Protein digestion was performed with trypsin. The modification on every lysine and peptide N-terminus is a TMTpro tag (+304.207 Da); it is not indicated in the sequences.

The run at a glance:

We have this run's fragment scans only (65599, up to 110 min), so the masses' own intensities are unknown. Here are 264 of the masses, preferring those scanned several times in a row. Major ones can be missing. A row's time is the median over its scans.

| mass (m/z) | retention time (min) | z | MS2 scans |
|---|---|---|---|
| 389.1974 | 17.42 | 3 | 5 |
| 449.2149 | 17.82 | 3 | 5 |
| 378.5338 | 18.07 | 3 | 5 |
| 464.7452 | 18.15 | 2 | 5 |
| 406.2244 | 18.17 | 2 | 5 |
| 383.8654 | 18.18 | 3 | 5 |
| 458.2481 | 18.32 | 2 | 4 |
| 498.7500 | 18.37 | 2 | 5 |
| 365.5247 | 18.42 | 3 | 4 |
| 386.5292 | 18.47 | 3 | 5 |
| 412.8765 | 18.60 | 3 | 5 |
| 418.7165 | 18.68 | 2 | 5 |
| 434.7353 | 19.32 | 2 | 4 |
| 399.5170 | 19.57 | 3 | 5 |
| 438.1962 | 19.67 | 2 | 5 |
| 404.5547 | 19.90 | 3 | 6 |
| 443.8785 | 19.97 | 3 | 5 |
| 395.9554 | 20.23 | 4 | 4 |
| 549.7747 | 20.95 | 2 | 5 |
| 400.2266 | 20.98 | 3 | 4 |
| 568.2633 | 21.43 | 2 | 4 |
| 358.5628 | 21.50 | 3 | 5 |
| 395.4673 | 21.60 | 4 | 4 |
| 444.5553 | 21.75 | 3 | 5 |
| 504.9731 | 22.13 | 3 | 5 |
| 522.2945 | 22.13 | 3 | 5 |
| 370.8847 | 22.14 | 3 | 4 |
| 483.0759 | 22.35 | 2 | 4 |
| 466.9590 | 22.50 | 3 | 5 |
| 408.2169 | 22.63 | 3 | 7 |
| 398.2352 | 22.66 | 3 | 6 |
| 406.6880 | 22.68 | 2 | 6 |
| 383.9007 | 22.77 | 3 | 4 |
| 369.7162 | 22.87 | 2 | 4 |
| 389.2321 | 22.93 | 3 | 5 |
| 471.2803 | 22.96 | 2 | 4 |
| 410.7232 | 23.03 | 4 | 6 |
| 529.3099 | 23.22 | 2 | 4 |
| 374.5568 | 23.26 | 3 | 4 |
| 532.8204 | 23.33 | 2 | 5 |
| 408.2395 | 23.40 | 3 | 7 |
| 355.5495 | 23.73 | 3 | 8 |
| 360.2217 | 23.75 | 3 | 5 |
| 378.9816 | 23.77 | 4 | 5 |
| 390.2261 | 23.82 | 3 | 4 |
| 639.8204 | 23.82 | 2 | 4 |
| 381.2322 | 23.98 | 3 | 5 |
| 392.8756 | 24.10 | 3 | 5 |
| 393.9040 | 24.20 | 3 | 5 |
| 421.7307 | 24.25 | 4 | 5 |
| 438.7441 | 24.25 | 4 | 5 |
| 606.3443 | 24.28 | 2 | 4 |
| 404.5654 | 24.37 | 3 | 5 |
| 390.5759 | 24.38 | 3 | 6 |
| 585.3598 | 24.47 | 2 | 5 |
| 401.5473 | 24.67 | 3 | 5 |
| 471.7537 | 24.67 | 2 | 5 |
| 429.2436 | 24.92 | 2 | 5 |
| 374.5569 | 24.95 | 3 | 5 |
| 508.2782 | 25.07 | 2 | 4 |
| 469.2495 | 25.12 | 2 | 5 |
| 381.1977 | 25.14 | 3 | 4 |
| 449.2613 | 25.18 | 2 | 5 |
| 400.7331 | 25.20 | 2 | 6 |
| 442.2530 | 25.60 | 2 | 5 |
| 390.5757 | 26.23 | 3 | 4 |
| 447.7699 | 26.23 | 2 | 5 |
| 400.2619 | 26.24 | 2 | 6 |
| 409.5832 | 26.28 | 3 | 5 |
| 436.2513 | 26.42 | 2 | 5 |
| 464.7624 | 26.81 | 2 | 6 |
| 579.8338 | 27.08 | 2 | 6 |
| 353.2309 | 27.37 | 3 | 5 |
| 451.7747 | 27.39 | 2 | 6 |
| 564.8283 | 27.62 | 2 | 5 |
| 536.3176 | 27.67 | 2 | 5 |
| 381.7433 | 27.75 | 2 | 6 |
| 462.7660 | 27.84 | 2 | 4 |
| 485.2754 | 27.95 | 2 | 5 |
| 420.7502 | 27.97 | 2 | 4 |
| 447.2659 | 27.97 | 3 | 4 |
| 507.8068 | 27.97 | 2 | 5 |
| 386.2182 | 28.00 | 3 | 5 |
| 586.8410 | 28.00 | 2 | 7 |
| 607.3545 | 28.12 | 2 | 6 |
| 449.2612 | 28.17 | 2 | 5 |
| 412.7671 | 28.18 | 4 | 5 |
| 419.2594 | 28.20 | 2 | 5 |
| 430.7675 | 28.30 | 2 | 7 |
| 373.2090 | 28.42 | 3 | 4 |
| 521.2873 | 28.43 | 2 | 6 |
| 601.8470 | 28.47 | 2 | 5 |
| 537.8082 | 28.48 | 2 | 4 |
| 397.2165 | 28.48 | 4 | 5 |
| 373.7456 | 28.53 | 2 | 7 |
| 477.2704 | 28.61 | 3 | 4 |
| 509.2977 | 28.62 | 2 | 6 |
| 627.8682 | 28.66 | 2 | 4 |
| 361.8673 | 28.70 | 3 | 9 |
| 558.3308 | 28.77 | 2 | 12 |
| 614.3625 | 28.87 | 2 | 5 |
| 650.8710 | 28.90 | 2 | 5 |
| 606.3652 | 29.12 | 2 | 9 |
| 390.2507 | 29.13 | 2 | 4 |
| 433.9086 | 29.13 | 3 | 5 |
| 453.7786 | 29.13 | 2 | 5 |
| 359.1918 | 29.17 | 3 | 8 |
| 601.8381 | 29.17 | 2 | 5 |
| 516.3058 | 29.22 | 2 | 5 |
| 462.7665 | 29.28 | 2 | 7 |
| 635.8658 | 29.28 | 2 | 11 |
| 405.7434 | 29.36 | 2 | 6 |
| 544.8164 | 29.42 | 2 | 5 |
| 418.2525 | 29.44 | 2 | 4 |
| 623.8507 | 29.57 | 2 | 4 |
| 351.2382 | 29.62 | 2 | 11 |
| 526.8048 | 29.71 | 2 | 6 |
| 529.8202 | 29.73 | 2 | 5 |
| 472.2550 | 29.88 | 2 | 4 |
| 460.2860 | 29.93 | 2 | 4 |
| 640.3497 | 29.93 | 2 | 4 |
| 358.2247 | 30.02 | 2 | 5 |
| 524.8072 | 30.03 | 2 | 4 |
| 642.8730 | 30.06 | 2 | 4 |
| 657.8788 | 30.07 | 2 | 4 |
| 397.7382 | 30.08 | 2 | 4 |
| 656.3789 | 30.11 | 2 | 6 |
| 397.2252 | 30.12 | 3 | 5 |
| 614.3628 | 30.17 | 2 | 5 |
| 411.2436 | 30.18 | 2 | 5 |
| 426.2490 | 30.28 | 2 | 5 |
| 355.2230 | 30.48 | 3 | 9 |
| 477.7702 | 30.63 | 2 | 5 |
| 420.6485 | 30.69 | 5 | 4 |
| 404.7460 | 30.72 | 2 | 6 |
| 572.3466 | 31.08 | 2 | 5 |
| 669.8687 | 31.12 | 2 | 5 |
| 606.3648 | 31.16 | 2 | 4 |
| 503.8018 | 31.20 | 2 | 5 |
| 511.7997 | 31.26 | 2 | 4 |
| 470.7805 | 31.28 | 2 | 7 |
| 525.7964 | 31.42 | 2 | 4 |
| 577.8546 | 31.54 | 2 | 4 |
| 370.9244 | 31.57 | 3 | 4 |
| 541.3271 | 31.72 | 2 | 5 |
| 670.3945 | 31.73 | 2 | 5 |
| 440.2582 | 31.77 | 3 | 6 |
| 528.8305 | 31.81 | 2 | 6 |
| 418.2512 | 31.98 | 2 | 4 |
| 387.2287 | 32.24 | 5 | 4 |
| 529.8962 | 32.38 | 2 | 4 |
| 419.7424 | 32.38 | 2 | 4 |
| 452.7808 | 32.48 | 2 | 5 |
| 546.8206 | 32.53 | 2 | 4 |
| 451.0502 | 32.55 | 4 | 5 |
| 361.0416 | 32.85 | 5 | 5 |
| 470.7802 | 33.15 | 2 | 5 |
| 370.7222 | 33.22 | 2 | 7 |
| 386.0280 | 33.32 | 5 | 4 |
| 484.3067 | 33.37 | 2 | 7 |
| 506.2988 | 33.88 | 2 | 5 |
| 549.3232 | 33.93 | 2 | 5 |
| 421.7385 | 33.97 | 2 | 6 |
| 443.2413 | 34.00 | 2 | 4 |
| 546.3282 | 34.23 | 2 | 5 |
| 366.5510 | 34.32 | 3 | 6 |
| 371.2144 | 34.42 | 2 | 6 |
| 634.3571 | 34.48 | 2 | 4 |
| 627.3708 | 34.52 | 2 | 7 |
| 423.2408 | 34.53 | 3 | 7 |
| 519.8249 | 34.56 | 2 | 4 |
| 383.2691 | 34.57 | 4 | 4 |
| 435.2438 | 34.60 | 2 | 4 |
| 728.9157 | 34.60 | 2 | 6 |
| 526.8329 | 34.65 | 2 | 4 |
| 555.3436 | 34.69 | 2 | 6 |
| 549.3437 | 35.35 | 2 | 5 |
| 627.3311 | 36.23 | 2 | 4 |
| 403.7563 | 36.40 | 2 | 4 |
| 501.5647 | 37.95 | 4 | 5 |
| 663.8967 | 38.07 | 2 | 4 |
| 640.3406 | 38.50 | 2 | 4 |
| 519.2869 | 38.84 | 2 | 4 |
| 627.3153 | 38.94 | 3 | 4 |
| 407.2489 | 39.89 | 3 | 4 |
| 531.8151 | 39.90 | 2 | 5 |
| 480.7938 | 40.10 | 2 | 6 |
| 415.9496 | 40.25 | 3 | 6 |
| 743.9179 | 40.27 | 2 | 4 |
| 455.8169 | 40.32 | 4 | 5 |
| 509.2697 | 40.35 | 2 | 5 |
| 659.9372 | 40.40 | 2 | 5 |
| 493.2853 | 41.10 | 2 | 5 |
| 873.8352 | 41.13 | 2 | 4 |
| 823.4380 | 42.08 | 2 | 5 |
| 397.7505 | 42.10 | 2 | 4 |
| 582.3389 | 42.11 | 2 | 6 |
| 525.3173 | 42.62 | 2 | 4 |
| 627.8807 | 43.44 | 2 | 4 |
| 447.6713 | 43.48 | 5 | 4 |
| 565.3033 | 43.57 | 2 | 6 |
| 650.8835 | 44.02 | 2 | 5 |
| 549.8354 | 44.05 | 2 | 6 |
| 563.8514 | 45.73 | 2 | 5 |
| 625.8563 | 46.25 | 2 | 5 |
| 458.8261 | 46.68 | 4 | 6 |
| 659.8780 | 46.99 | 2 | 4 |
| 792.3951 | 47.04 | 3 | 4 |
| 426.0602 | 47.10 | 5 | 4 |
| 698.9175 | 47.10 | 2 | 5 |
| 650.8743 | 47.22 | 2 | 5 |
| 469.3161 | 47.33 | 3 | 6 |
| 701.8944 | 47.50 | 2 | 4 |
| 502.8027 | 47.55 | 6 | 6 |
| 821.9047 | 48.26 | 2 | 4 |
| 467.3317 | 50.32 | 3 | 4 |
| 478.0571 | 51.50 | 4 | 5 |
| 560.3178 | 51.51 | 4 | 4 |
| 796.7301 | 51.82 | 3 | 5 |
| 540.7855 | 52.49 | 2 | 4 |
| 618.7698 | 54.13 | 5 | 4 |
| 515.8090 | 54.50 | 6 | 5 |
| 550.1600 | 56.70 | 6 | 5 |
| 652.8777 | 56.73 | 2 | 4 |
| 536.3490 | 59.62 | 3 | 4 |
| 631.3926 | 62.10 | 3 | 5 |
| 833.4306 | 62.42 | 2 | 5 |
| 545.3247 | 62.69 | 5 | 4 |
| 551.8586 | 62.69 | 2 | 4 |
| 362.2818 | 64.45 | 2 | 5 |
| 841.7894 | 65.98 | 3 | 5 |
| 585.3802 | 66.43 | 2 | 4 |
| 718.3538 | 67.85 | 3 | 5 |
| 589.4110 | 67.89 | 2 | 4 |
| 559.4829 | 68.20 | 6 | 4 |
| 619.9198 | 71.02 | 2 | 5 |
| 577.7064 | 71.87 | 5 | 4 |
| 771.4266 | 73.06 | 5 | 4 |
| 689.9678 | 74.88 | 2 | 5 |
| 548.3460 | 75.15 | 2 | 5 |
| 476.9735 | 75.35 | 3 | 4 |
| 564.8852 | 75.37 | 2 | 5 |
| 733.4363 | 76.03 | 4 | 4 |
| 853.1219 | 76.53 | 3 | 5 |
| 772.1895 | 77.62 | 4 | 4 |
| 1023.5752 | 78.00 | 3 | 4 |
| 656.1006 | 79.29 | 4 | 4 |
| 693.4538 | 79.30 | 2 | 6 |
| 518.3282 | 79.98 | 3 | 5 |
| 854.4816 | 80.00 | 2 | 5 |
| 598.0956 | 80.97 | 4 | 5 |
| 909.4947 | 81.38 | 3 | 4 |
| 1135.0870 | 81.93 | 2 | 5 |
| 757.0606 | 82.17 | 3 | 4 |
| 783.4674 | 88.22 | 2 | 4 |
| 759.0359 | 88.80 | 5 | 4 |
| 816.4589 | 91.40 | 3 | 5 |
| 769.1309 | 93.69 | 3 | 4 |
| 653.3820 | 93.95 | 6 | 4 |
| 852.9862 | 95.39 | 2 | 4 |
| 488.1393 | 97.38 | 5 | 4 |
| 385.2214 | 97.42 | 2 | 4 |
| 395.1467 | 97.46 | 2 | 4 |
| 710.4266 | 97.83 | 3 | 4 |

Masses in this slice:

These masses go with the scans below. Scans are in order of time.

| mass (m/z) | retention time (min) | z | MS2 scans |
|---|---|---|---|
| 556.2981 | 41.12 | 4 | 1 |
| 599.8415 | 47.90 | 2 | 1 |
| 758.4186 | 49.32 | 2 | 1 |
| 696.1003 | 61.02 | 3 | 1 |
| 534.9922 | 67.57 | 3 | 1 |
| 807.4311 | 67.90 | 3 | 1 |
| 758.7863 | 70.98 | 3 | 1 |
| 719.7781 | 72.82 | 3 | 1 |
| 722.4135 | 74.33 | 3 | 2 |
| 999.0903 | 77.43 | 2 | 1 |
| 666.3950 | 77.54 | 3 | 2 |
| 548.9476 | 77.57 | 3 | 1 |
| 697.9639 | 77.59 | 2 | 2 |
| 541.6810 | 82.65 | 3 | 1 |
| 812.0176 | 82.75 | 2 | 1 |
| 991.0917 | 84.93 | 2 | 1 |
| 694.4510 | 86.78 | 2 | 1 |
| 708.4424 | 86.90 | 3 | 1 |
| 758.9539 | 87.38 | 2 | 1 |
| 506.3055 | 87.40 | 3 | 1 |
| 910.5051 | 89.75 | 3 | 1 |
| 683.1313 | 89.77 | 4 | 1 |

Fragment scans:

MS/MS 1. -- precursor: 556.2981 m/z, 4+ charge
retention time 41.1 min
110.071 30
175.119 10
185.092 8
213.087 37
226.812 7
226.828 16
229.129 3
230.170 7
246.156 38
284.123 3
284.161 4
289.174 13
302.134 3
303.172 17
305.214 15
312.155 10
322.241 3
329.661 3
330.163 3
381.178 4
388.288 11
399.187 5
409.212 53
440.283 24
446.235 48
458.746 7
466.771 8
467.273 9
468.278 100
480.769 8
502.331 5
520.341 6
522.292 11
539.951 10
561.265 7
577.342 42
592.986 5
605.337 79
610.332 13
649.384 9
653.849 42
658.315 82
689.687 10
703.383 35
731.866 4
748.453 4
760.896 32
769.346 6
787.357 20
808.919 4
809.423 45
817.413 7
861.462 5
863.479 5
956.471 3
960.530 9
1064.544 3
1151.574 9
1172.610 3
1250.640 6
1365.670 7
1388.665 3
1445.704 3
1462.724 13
Peak annotations: immonium H 110.071, y1 175.119, internal PD-CO 185.092, internal PD 213.087, y2-NH3 229.129, y2 246.156, internal PDA 284.123, internal DVS 302.134, b2^2+ 303.172, tag ion 305.214, internal PDV 312.155, y6^2+ 329.661, internal PDVS 399.187, b4^2+ 409.212, a1 440.283, y4 446.235, b5^2+ 458.746, b1 468.278, internal SK-H2O 502.331, internal SK 520.341, b8^3+ 522.292, y12^3+ 539.951, y5 561.265, a2 577.342, b10^3+ 592.986, b2 605.337, y8^2+ 610.332, internal SKE 649.384, y9^2+ 653.849, y6 658.315, y10^2+ 703.383, internal VSKE 748.453, y11^2+ 760.896, y7-H2O 769.346, y7 787.357, y12^2+ 809.423, b4 817.413, internal PDVSKE 960.530
Sequences that fit:
  YHPDVSKEPDAEAR (prob. 0.99)

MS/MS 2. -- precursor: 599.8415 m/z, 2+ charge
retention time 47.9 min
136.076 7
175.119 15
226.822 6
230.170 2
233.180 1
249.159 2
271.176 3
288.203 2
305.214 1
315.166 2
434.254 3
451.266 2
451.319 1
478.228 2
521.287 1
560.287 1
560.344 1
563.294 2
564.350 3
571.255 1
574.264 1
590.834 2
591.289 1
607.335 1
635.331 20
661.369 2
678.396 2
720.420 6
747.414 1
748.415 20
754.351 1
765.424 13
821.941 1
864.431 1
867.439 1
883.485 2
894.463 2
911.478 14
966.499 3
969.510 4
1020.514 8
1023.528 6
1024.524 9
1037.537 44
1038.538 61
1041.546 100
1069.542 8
Peak annotations: immonium Y 136.076, y1 175.119, y2-NH3 271.176, y2 288.203, tag ion 305.214, internal SNI 315.166, b1 434.254, y3 451.266, internal SNIY 478.228, b2 521.287, y4 564.350, precursor-H2O^2+ 590.834, a3 607.335, b3 635.331, y5-NH3 661.369, y5 678.396, a4 720.420, y6-H2O 747.414, b4 748.415, y6 765.424, a5 883.485, b5 911.478
Sequences that fit:
  ESNIYIR (prob. 0.99)

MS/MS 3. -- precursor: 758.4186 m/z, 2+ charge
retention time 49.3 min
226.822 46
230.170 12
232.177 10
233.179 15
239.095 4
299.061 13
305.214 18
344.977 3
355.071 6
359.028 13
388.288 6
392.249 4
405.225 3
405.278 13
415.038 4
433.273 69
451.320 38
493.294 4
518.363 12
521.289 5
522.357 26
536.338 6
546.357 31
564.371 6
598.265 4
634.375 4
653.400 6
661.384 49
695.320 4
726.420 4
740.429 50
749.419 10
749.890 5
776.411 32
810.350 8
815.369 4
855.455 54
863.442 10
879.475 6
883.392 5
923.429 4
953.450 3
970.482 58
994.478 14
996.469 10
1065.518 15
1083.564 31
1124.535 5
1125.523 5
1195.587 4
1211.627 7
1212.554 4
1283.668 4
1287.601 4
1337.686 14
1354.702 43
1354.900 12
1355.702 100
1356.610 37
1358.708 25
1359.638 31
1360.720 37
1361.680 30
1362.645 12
Peak annotations: tag ion 305.214, a1 405.278, b1 433.273, y1 451.320, a2 518.363, y2 522.357, b2 546.357, y3 653.400, b3 661.384, y4 740.429, precursor-H2O^2+ 749.419, b4 776.411, y5 855.455, b5 863.442, y6-NH3 953.450, y6 970.482, b6 994.478, b7 1065.518, y7 1083.564
Sequences that fit:
  QIN[Deamidated]DSMAK (prob. 0.99)

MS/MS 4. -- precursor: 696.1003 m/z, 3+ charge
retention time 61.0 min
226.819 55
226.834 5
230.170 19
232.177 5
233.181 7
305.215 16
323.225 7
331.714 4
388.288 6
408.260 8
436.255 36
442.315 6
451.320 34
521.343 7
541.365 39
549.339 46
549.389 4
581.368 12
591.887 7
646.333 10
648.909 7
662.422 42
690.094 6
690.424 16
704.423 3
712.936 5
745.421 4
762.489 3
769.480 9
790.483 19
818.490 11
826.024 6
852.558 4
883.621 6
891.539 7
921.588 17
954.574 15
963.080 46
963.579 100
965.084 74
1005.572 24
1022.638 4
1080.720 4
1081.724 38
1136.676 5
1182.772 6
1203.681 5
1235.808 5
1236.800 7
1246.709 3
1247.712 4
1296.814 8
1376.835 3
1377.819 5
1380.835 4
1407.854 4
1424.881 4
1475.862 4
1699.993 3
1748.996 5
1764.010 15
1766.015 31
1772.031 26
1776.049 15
Peak annotations: tag ion 305.215, a1 408.260, b1 436.255, y2^2+ 442.315, y1 451.320, a2 521.343, y4^2+ 541.365, b2 549.339, y5^2+ 591.887, y6^2+ 648.909, b3 662.422, precursor-H2O^3+ 690.094, precursor-NH3^3+ 690.424, y7-NH3^2+ 704.423, y7^2+ 712.936, a4 762.489, y8^2+ 769.480, b4 790.483, b9^2+ 818.490, y9^2+ 826.024, y2 883.621, b6 1005.572, y4 1081.724, y5 1182.772, b8 1203.681, y6 1296.814, y7-NH3 1407.854, y7 1424.881
Sequences that fit:
  MLLQNTPTKK (prob. 0.99)

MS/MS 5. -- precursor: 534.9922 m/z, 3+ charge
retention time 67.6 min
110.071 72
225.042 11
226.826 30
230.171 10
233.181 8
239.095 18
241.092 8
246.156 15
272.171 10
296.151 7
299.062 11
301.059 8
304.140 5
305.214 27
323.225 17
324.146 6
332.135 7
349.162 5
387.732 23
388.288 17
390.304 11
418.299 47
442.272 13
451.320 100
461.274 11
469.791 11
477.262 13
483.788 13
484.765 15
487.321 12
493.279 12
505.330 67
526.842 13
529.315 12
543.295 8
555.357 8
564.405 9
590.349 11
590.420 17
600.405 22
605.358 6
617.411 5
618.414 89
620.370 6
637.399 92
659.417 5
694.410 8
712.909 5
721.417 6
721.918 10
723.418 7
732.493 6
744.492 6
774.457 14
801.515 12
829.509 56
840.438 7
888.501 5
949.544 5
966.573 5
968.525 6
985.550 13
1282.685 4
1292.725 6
Peak annotations: immonium H 110.071, internal HW-CO 296.151, tag ion 305.214, internal HW 324.146, internal PNH 349.162, y3^2+ 387.732, a1 390.304, b1 418.299, y1 451.320, b6^2+ 483.788, y5-NH3^2+ 484.765, b2-H2O 487.321, y5^2+ 493.279, b2 505.330, precursor-NH3^3+ 529.315, a3 590.420, b3-H2O 600.405, b3 618.414, y2-NH3 620.370, y2 637.399, y3 774.457, a5 801.515, b5 829.509, y4 888.501, b6-NH3 949.544, b6 966.573, y5-NH3 968.525, y5 985.550
Sequences that fit:
  LSLPNHWK (prob. 0.99)

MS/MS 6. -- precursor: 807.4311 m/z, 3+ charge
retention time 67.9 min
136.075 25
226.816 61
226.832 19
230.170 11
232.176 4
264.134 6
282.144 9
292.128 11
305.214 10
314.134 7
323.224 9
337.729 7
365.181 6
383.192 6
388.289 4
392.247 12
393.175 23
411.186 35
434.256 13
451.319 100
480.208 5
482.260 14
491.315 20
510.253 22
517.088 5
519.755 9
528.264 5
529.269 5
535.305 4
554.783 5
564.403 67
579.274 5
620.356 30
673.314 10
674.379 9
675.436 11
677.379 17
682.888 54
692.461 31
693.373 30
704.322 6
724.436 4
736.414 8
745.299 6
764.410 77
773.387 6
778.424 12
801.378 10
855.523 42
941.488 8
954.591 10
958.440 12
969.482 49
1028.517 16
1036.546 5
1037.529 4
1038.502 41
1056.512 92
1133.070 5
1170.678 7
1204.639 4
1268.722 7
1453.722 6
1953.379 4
Peak annotations: immonium Y 136.075, internal YQ-CO 264.134, internal SPP 282.144, internal YQ 292.128, tag ion 305.214, internal PSE 314.134, b1 392.247, internal PPSE 411.186, y1 451.319, b2 491.315, internal PPSEV 510.253, y2 564.403, b3 620.356, internal PPSEVY 673.314, y9-NH3^2+ 674.379, y3-NH3 675.436, b4 677.379, y9^2+ 682.888, y3 692.461, internal PSEVYQ 704.322, y4 855.523, a6 941.488, y5 954.591, b6 969.482, a7 1028.517, b7-H2O 1038.502, b7 1056.512
Sequences that fit:
  SVEGEYSPPSEVYQIK (prob. 0.99)

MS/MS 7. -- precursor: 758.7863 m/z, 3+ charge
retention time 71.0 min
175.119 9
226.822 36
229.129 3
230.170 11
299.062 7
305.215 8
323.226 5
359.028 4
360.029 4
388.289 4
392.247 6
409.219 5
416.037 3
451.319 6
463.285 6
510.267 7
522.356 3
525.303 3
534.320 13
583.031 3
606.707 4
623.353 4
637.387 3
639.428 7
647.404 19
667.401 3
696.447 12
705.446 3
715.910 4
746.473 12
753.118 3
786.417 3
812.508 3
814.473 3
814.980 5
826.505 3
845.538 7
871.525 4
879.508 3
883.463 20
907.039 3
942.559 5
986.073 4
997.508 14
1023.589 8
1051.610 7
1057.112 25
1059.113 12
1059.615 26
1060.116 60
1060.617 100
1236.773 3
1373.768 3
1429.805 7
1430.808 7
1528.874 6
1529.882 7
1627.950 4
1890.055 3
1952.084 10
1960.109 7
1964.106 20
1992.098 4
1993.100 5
Peak annotations: y1 175.119, y2-NH3 229.129, tag ion 305.215, b1 392.247, y3 409.219, b2 463.285, y4 510.267, b3 534.320, y5 623.353, b7^2+ 639.428, b4 647.404, b8^2+ 696.447, b5 746.473, precursor-NH3^3+ 753.118, y6 786.417, y11^2+ 814.473, y11^2+ isotope 814.980, b10^2+ 826.505, b6 845.538, y7 883.463, y8 997.508, y9 1429.805, y9 isotope 1430.808, y10 1528.874, y10 isotope 1529.882, y11 1627.950
Sequences that fit:
  SAALVVKNPYLTYAR (prob. 0.99)

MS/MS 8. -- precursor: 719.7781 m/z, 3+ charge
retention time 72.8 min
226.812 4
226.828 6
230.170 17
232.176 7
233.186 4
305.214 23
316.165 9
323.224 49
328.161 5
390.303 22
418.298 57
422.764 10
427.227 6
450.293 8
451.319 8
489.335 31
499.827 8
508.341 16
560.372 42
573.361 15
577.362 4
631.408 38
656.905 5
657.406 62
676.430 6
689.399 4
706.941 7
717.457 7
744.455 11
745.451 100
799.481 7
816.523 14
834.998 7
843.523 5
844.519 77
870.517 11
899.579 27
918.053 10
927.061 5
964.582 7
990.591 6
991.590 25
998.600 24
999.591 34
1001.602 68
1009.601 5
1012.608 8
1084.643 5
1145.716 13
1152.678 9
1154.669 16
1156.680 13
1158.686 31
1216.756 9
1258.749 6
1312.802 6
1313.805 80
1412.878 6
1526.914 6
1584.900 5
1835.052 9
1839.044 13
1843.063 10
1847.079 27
Peak annotations: tag ion 305.214, a1 390.303, b1 418.298, y1 451.319, b2 489.335, b3 560.372, y8^2+ 799.481, y9^2+ 834.998, y10^2+ 870.517
Sequences that fit:
  IAATKIDHTFK (prob. 0.40)

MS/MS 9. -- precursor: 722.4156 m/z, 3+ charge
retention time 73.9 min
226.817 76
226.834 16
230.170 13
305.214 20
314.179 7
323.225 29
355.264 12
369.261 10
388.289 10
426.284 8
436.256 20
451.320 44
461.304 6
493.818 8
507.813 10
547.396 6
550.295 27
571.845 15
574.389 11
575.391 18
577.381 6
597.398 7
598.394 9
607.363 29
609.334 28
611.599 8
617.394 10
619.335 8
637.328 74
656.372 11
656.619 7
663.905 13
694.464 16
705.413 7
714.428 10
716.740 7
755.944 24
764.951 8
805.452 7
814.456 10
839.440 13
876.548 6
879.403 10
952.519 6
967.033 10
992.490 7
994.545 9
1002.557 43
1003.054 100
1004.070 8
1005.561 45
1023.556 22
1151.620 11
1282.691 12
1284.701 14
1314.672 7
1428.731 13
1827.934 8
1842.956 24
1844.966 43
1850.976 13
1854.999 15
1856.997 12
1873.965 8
Peak annotations: tag ion 305.214, b1^2+ 369.261, b2^2+ 426.284, b3^2+ 507.813, b4^2+ 571.845, b5^2+ 607.363, y4-H2O 619.335, b6^2+ 663.905, b7-H2O^2+ 705.413, b7^2+ 714.428, precursor-NH3^3+ 716.740, b8-H2O^2+ 755.944, b8^2+ 764.951, y6 839.440, y7 952.519, y8-H2O 1005.561, y8 1023.556, y9 1151.620, y10 1314.672, y11 1428.731
Sequences that fit:
  KNYQALTTLYWR (prob. 0.99)

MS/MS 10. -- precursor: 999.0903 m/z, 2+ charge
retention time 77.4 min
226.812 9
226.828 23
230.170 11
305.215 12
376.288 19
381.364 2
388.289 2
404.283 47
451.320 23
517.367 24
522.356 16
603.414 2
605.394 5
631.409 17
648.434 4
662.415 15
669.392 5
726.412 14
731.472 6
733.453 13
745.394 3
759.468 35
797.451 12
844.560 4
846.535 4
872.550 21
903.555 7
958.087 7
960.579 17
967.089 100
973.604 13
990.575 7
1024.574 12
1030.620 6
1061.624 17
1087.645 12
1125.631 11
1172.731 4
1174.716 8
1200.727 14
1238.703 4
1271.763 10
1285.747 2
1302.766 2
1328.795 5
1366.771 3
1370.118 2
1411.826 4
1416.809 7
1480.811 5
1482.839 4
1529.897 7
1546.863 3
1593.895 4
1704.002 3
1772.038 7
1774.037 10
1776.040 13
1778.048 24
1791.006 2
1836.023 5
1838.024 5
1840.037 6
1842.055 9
Peak annotations: tag ion 305.215, a1 376.288, b1 404.283, y1 451.320, b2 517.367, y2 522.356, a3 603.414, y3-CH4SO 605.394, b3 631.409, y4-CH4SO 662.415, y3 669.392, y4 726.412, a4 731.472, y5-CH4SO 733.453, b4 759.468, y5 797.451, a5 844.560, y6-CH4SO 846.535, b5 872.550, y7-CH4SO 903.555, y8-CH4SO 960.579, precursor-CH4SO^2+ 967.089, b6 973.604, precursor-NH3^2+ 990.575, y8 1024.574, b7 1030.620, y9-CH4SO 1061.624, b8 1087.645, y9 1125.631, a9 1172.731, y10-CH4SO 1174.716, b9 1200.727, y10 1238.703, b10 1271.763, y11-CH4SO 1302.766, b11 1328.795, y11 1366.771, b12-CH4SO 1411.826, y12-CH4SO 1416.809, y12 1480.811, y13-CH4SO 1529.897, b13 1546.863, y13 1593.895
Sequences that fit:
  VINQLTGGLAGM[Oxidation]AK (prob. 0.99)

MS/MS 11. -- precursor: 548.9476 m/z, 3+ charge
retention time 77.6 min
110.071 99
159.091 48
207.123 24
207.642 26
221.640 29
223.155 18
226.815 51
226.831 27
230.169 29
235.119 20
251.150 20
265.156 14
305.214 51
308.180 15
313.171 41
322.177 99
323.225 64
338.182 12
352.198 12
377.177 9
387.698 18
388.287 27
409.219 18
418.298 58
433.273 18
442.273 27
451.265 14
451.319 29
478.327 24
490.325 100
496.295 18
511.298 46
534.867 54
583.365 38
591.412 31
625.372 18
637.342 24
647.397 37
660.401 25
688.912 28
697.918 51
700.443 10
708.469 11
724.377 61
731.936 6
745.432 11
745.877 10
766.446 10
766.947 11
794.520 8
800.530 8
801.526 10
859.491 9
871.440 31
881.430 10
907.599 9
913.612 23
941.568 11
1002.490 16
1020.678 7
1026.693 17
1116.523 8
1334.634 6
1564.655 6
Peak annotations: immonium H 110.071, immonium W 159.091, b1^2+ 221.640, b2^2+ 265.156, tag ion 305.214, b3-H2O^2+ 313.171, b3^2+ 322.177, y2 338.182, b4^2+ 387.698, b1 442.273, y3 451.265, b2-H2O 511.298, y4 637.342, y5 724.377, y6 871.440, y7 1002.490, y8 1116.523
Sequences that fit:
  HSNMFSWLYR (prob. 0.99)

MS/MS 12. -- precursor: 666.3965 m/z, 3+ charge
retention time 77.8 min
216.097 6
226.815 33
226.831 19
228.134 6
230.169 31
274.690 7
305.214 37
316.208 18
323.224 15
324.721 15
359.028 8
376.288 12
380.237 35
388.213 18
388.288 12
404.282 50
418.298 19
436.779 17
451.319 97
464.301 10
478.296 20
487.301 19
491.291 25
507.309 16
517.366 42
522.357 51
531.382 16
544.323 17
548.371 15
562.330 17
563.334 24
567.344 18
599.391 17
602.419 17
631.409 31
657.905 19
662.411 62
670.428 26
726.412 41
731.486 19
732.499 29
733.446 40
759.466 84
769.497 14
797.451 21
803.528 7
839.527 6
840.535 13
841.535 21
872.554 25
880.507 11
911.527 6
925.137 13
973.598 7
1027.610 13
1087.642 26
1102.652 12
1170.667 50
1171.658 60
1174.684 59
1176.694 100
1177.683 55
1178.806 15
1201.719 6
Same neutral mass as scan 10, in a different charge state and at about the same time. Recurring here: that scan's b4, b5, b6, b8, y1, y2, y4 and y5.
Peak annotations: internal TGG 216.097, internal GGL 228.134, tag ion 305.214, a1 376.288, b1 404.282, y1 451.319, b2 517.366, y2 522.357, b3 631.409, y4-CH4SO 662.411, y4 726.412, y5-CH4SO 733.446, b4 759.466, y5 797.451, b5 872.554, b6 973.598, b8 1087.642
Sequences that fit:
  VINQLTGGLAGM[Oxidation]AK (prob. 0.99)

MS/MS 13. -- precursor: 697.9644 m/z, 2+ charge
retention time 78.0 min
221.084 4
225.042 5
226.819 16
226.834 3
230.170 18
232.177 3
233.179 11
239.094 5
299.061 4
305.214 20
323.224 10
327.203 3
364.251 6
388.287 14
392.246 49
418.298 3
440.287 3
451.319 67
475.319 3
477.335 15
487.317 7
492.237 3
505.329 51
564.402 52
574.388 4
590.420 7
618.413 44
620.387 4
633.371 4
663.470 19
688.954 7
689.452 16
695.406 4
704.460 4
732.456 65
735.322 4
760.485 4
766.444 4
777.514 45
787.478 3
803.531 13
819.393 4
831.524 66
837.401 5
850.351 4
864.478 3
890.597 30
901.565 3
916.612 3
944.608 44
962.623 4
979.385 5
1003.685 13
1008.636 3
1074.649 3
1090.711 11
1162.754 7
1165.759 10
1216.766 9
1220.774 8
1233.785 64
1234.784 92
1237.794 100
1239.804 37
Peak annotations: tag ion 305.214, internal INV 327.203, a1 364.251, b1 392.246, internal IINV 440.287, y1 451.319, a2 477.335, b2-H2O 487.317, b2 505.329, y2 564.402, a3 590.420, b3 618.413, y3 663.470, precursor-H2O^2+ 688.954, precursor-NH3^2+ 689.452, a4 704.460, b4 732.456, y4-NH3 760.485, y4 777.514, a5 803.531, b5 831.524, y5 890.597, a6 916.612, b6 944.608, y6 1003.685
Sequences that fit:
  SIINVLK (prob. 0.90)

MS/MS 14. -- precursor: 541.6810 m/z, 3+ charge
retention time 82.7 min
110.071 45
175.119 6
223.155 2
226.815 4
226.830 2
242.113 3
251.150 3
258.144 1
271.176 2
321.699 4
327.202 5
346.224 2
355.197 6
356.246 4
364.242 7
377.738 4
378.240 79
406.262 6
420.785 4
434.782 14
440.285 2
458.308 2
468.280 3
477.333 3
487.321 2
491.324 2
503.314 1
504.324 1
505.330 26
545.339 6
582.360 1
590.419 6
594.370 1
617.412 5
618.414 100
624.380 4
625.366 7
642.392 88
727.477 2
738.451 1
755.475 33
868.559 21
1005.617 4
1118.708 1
Peak annotations: immonium H 110.071, y1 175.119, internal LH-CO 223.155, internal PSG 242.113, internal LH 251.150, internal SGI 258.144, y2-NH3 271.176, y6^2+ 321.699, internal IPSG 355.197, b4^2+ 378.240, b1 406.262, b5^2+ 434.782, y4 458.308, internal PSGIL 468.280, a2 477.333, b2-H2O 487.321, b6^2+ 491.324, y9^2+ 503.314, b2 505.330, y5 545.339, a3 590.419, b3 618.414, y6-H2O 624.380, y6-NH3 625.366, y6 642.392, a4 727.477, y7-NH3 738.451, b4 755.475, b5 868.559, y9 1005.617, y10 1118.708
Sequences that fit:
  TVLHLIPSGILR (prob. 0.99)

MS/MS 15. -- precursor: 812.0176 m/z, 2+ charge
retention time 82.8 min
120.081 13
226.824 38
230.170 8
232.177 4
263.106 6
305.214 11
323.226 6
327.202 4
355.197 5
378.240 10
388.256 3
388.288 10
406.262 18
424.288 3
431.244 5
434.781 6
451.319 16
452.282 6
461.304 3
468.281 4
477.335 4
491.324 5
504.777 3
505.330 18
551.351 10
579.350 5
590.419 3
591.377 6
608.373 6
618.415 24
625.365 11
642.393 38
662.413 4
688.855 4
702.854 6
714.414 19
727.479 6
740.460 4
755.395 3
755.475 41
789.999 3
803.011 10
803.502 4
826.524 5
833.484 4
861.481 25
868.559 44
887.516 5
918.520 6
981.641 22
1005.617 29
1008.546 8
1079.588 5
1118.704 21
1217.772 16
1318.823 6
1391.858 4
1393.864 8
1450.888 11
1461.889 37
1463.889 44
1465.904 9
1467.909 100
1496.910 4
Same neutral mass as scan 14, in a different charge state and at about the same time. The peaks in common include that scan's b2, b3, b4, b5, b6^2+, y6, y9 and y10.
Peak annotations: tag ion 305.214, internal IPSG 355.197, y7^2+ 378.240, b1 406.262, y8^2+ 434.781, internal PSGIL 468.281, a2 477.335, b6^2+ 491.324, b2 505.330, a3 590.419, b3 618.415, y6-NH3 625.365, y6 642.393, a4 727.479, b4 755.475, precursor-H2O^2+ 803.011, precursor-NH3^2+ 803.502, b5 868.559, b6 981.641, y9 1005.617, y10 1118.704, y11 1217.772
Sequences that fit:
  TVLHLIPSGILR (prob. 0.99)

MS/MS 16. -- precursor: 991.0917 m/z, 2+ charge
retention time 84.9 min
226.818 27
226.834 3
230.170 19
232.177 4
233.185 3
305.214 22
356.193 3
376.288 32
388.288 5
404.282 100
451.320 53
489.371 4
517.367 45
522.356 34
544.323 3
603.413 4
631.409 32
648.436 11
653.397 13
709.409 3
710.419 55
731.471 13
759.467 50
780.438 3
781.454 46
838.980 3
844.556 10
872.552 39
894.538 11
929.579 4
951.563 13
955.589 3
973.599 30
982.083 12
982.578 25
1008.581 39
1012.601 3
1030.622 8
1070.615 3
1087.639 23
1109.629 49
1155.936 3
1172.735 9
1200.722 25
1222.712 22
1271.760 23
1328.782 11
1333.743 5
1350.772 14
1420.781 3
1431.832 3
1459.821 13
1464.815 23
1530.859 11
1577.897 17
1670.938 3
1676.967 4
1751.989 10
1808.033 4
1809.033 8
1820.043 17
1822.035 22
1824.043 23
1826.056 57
Compared with scan 10, the neutral mass is about 16.00 Da lighter. Shared peaks include scan 10's b6, b7, b8, b9, b10, b11, y1 and y2. Shifted by that mass: that scan's b13 to 1530.859, y3 to 653.397, y4 to 710.419, y5 to 781.454, y8 to 1008.581.
Peak annotations: tag ion 305.214, internal INQ 356.193, a1 376.288, b1 404.282, y1 451.320, a2 489.371, b2 517.367, y2 522.356, a3 603.413, b3 631.409, y3 653.397, y4 710.419, a4 731.471, b4 759.467, y5 781.454, a5 844.556, b5 872.552, y6 894.538, y7 951.563, b6-H2O 955.589, b6 973.599, precursor-H2O^2+ 982.083, precursor-NH3^2+ 982.578, y8 1008.581, b7-H2O 1012.601, b7 1030.622, b8-NH3 1070.615, b8 1087.639, y9 1109.629, a9 1172.735, b9 1200.722, y10 1222.712, b10 1271.760, b11 1328.782, y11-NH3 1333.743, y11 1350.772, a12 1431.832, b12 1459.821, y12 1464.815, b13 1530.859, y13 1577.897
Sequences that fit:
  VINQLTGGLAGMAK (prob. 0.99)

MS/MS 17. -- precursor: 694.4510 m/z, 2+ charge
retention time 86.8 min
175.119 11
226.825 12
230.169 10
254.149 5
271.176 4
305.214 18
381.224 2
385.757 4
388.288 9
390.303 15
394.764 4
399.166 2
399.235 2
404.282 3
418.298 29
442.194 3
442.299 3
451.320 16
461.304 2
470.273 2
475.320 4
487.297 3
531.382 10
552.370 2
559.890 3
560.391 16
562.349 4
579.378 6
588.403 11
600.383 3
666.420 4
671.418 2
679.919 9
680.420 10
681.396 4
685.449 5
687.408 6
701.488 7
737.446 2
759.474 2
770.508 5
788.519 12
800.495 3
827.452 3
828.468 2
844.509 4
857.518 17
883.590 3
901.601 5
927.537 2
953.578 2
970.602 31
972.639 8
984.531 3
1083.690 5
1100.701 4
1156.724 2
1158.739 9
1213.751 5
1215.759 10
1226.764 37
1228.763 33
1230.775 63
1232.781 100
Peak annotations: y1 175.119, y2-NH3 271.176, tag ion 305.214, a1 390.303, y3-NH3 399.235, b1 418.298, y4-NH3 470.273, y4 487.297, b2 531.382, b3 588.403, y5 600.383, precursor-H2O^2+ 685.449, y6 687.408, b4 701.488, b5-H2O 770.508, b5 788.519, y7 800.495, y8 857.518, b6-H2O 883.590, b6 901.601, y9-NH3 953.578, y9 970.602, b7 972.639, b8 1100.701
Sequences that fit:
  ILGISLAQLR (prob. 0.99)

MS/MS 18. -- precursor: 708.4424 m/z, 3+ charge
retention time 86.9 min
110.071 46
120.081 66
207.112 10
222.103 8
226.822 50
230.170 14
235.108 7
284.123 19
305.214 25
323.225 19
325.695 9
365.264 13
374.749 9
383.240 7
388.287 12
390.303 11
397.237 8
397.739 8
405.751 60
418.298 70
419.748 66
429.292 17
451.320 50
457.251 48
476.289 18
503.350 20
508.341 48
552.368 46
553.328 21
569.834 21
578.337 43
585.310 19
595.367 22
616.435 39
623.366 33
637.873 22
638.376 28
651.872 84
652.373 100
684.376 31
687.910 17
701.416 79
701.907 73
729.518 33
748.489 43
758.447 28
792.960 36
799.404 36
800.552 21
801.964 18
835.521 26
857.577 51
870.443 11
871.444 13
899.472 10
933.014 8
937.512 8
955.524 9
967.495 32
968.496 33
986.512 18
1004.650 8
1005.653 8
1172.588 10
Peak annotations: immonium F 120.081, tag ion 305.214, y4^2+ 374.749, y1 451.320, b2 503.350, y2 552.368, b3 616.435, b4 729.518, y4 748.489, b5 800.552, y5 835.521, b6 857.577, b7 1004.650, b7 isotope 1005.653
Sequences that fit:
  VVILAGFQGVSPVTK (prob. 0.99)

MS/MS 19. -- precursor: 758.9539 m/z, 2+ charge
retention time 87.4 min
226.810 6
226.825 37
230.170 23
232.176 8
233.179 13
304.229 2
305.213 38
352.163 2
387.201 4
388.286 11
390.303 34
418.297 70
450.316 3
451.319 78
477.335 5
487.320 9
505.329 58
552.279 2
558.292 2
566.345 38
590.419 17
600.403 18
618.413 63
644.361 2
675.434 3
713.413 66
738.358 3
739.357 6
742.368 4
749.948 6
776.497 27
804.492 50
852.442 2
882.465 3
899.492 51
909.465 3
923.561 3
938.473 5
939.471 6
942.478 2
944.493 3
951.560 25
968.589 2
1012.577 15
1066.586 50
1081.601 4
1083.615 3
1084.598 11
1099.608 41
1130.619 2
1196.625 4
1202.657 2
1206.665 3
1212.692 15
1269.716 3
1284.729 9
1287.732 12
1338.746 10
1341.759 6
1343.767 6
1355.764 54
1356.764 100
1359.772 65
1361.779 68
Peak annotations: tag ion 305.213, internal SLW 387.201, a1 390.303, b1 418.297, y1 451.319, a2 477.335, b2-H2O 487.320, b2 505.329, y2 566.345, a3 590.419, b3-H2O 600.403, b3 618.413, y3 713.413, precursor-H2O^2+ 749.948, a4 776.497, b4 804.492, y4-NH3 882.465, y4 899.492, a5 923.561, b5 951.560, y5 1012.577, b6 1066.586, y6-H2O 1081.601, y6 1099.608
Sequences that fit:
  LSLWFDK (prob. 0.99)

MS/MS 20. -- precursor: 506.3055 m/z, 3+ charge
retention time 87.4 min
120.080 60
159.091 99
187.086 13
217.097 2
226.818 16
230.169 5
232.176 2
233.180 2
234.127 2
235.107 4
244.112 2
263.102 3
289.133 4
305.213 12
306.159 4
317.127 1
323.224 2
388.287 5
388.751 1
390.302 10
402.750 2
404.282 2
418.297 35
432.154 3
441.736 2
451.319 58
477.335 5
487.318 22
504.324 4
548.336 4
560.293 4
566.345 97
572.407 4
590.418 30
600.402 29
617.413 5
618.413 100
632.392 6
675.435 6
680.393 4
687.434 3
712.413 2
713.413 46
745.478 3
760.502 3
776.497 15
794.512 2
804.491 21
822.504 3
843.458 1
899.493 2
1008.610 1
Same neutral mass as scan 19, in a different charge state and at about the same time. The peaks in common include that scan's b1, b3, b4, y1, y2, y3 and y4.
Peak annotations: immonium F 120.080, immonium W 159.091, internal FD-CO 235.107, internal FD 263.102, tag ion 305.213, a1 390.302, b1 418.297, y4-NH3^2+ 441.736, y1 451.319, a2 477.335, b2-H2O 487.318, y2-H2O 548.336, y2 566.345, a3 590.418, b3-H2O 600.402, b3 618.413, y3 713.413, a4 776.497, b4 804.491, y4 899.493
Sequences that fit:
  LSLWFDK (prob. 0.98)

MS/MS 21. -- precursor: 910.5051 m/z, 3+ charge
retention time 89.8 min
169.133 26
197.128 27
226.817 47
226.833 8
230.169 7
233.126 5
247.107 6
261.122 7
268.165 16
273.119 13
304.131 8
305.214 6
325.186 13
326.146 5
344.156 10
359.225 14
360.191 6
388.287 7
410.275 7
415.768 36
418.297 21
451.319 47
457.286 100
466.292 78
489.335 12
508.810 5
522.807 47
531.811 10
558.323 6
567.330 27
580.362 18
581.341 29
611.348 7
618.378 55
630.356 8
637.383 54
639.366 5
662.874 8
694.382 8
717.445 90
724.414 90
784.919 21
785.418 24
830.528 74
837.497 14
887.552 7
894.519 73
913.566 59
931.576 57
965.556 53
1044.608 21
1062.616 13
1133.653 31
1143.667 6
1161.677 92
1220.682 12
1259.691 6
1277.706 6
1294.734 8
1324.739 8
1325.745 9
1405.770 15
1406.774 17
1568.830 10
Peak annotations: internal PV-CO 169.133, internal PV 197.128, internal YP-CO 233.126, internal YP 261.122, internal PVA 268.165, internal SGQ 273.119, internal TMA 304.131, tag ion 305.214, internal PVAG 325.186, internal ASGQ 344.156, internal YPV 360.191, b1 418.297, y1 451.319, b2 489.335, y2 580.362, y9^2+ 581.341, b3 618.378, y3 637.383, y10^2+ 662.874, b4 717.445, y4 724.414, b5 830.528, y5 837.497, y6 894.519, b6-H2O 913.566, b6 931.576, y7 965.556, b7-H2O 1044.608, b7 1062.616, b8 1133.653, y9-H2O 1143.667, y9 1161.677, b9 1220.682, b10-H2O 1259.691, b10 1277.706, y10 1324.739, y10 isotope 1325.745, b11 1405.770, b11 isotope 1406.774, b12 1568.830
Sequences that fit:
  LAEVLTMASGQYPVAGLSGEK (prob. 0.99)

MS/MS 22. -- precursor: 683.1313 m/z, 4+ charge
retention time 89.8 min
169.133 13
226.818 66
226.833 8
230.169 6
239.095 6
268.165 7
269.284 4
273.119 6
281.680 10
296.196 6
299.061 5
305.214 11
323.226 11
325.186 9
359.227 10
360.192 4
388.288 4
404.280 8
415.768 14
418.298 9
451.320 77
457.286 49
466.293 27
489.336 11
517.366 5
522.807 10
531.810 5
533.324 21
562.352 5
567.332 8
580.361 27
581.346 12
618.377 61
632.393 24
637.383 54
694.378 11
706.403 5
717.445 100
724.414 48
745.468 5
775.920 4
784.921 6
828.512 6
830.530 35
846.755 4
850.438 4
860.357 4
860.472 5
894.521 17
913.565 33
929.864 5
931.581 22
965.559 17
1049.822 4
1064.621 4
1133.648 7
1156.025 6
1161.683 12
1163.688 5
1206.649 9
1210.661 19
Same neutral mass as scan 21, at another charge and at about the same time. Recurring here: that scan's y1, y2, y3, y4, y6, y7, y9 and y9^2+.
Peak annotations: internal PVA 268.165, internal SGQ 273.119, y2-H2O^2+ 281.680, tag ion 305.214, internal PVAG 325.186, internal YPV 360.192, b1 418.298, y1 451.320, b2 489.336, y2-H2O 562.352, y2 580.361, y9^2+ 581.346, b3 618.377, y3 637.383, y4-H2O 706.403, b4 717.445, y4 724.414, b5 830.530, y6 894.521, b6-H2O 913.565, b6 931.581, y7 965.559, y8 1064.621, b8 1133.648, y9 1161.683
Sequences that fit:
  LAEVLTMASGQYPVAGLSGEK (prob. 0.99)

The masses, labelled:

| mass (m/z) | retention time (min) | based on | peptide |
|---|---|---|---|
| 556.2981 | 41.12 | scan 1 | YHPDVSKEPDAEAR |
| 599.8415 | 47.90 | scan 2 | ESNIYIR |
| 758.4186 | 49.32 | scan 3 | QIN[Deamidated]DSMAK |
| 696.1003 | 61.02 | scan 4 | MLLQNTPTKK |
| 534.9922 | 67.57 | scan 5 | LSLPNHWK |
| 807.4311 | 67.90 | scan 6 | SVEGEYSPPSEVYQIK |
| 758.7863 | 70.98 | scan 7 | SAALVVKNPYLTYAR |
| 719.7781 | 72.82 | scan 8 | IAATKIDHTFK (only a guess) |
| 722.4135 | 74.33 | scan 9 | KNYQALTTLYWR |
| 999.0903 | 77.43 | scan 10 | VINQLTGGLAGM[Oxidation]AK |
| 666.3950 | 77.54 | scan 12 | VINQLTGGLAGM[Oxidation]AK |
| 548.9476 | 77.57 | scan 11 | HSNMFSWLYR |
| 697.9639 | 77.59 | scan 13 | SIINVLK |
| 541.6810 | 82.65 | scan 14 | TVLHLIPSGILR |
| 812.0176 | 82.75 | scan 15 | TVLHLIPSGILR |
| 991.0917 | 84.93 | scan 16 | VINQLTGGLAGMAK |
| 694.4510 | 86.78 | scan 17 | ILGISLAQLR |
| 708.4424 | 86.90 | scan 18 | VVILAGFQGVSPVTK |
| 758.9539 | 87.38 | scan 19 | LSLWFDK |
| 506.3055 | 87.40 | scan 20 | LSLWFDK |
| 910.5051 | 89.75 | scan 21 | LAEVLTMASGQYPVAGLSGEK |
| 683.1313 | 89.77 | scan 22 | LAEVLTMASGQYPVAGLSGEK |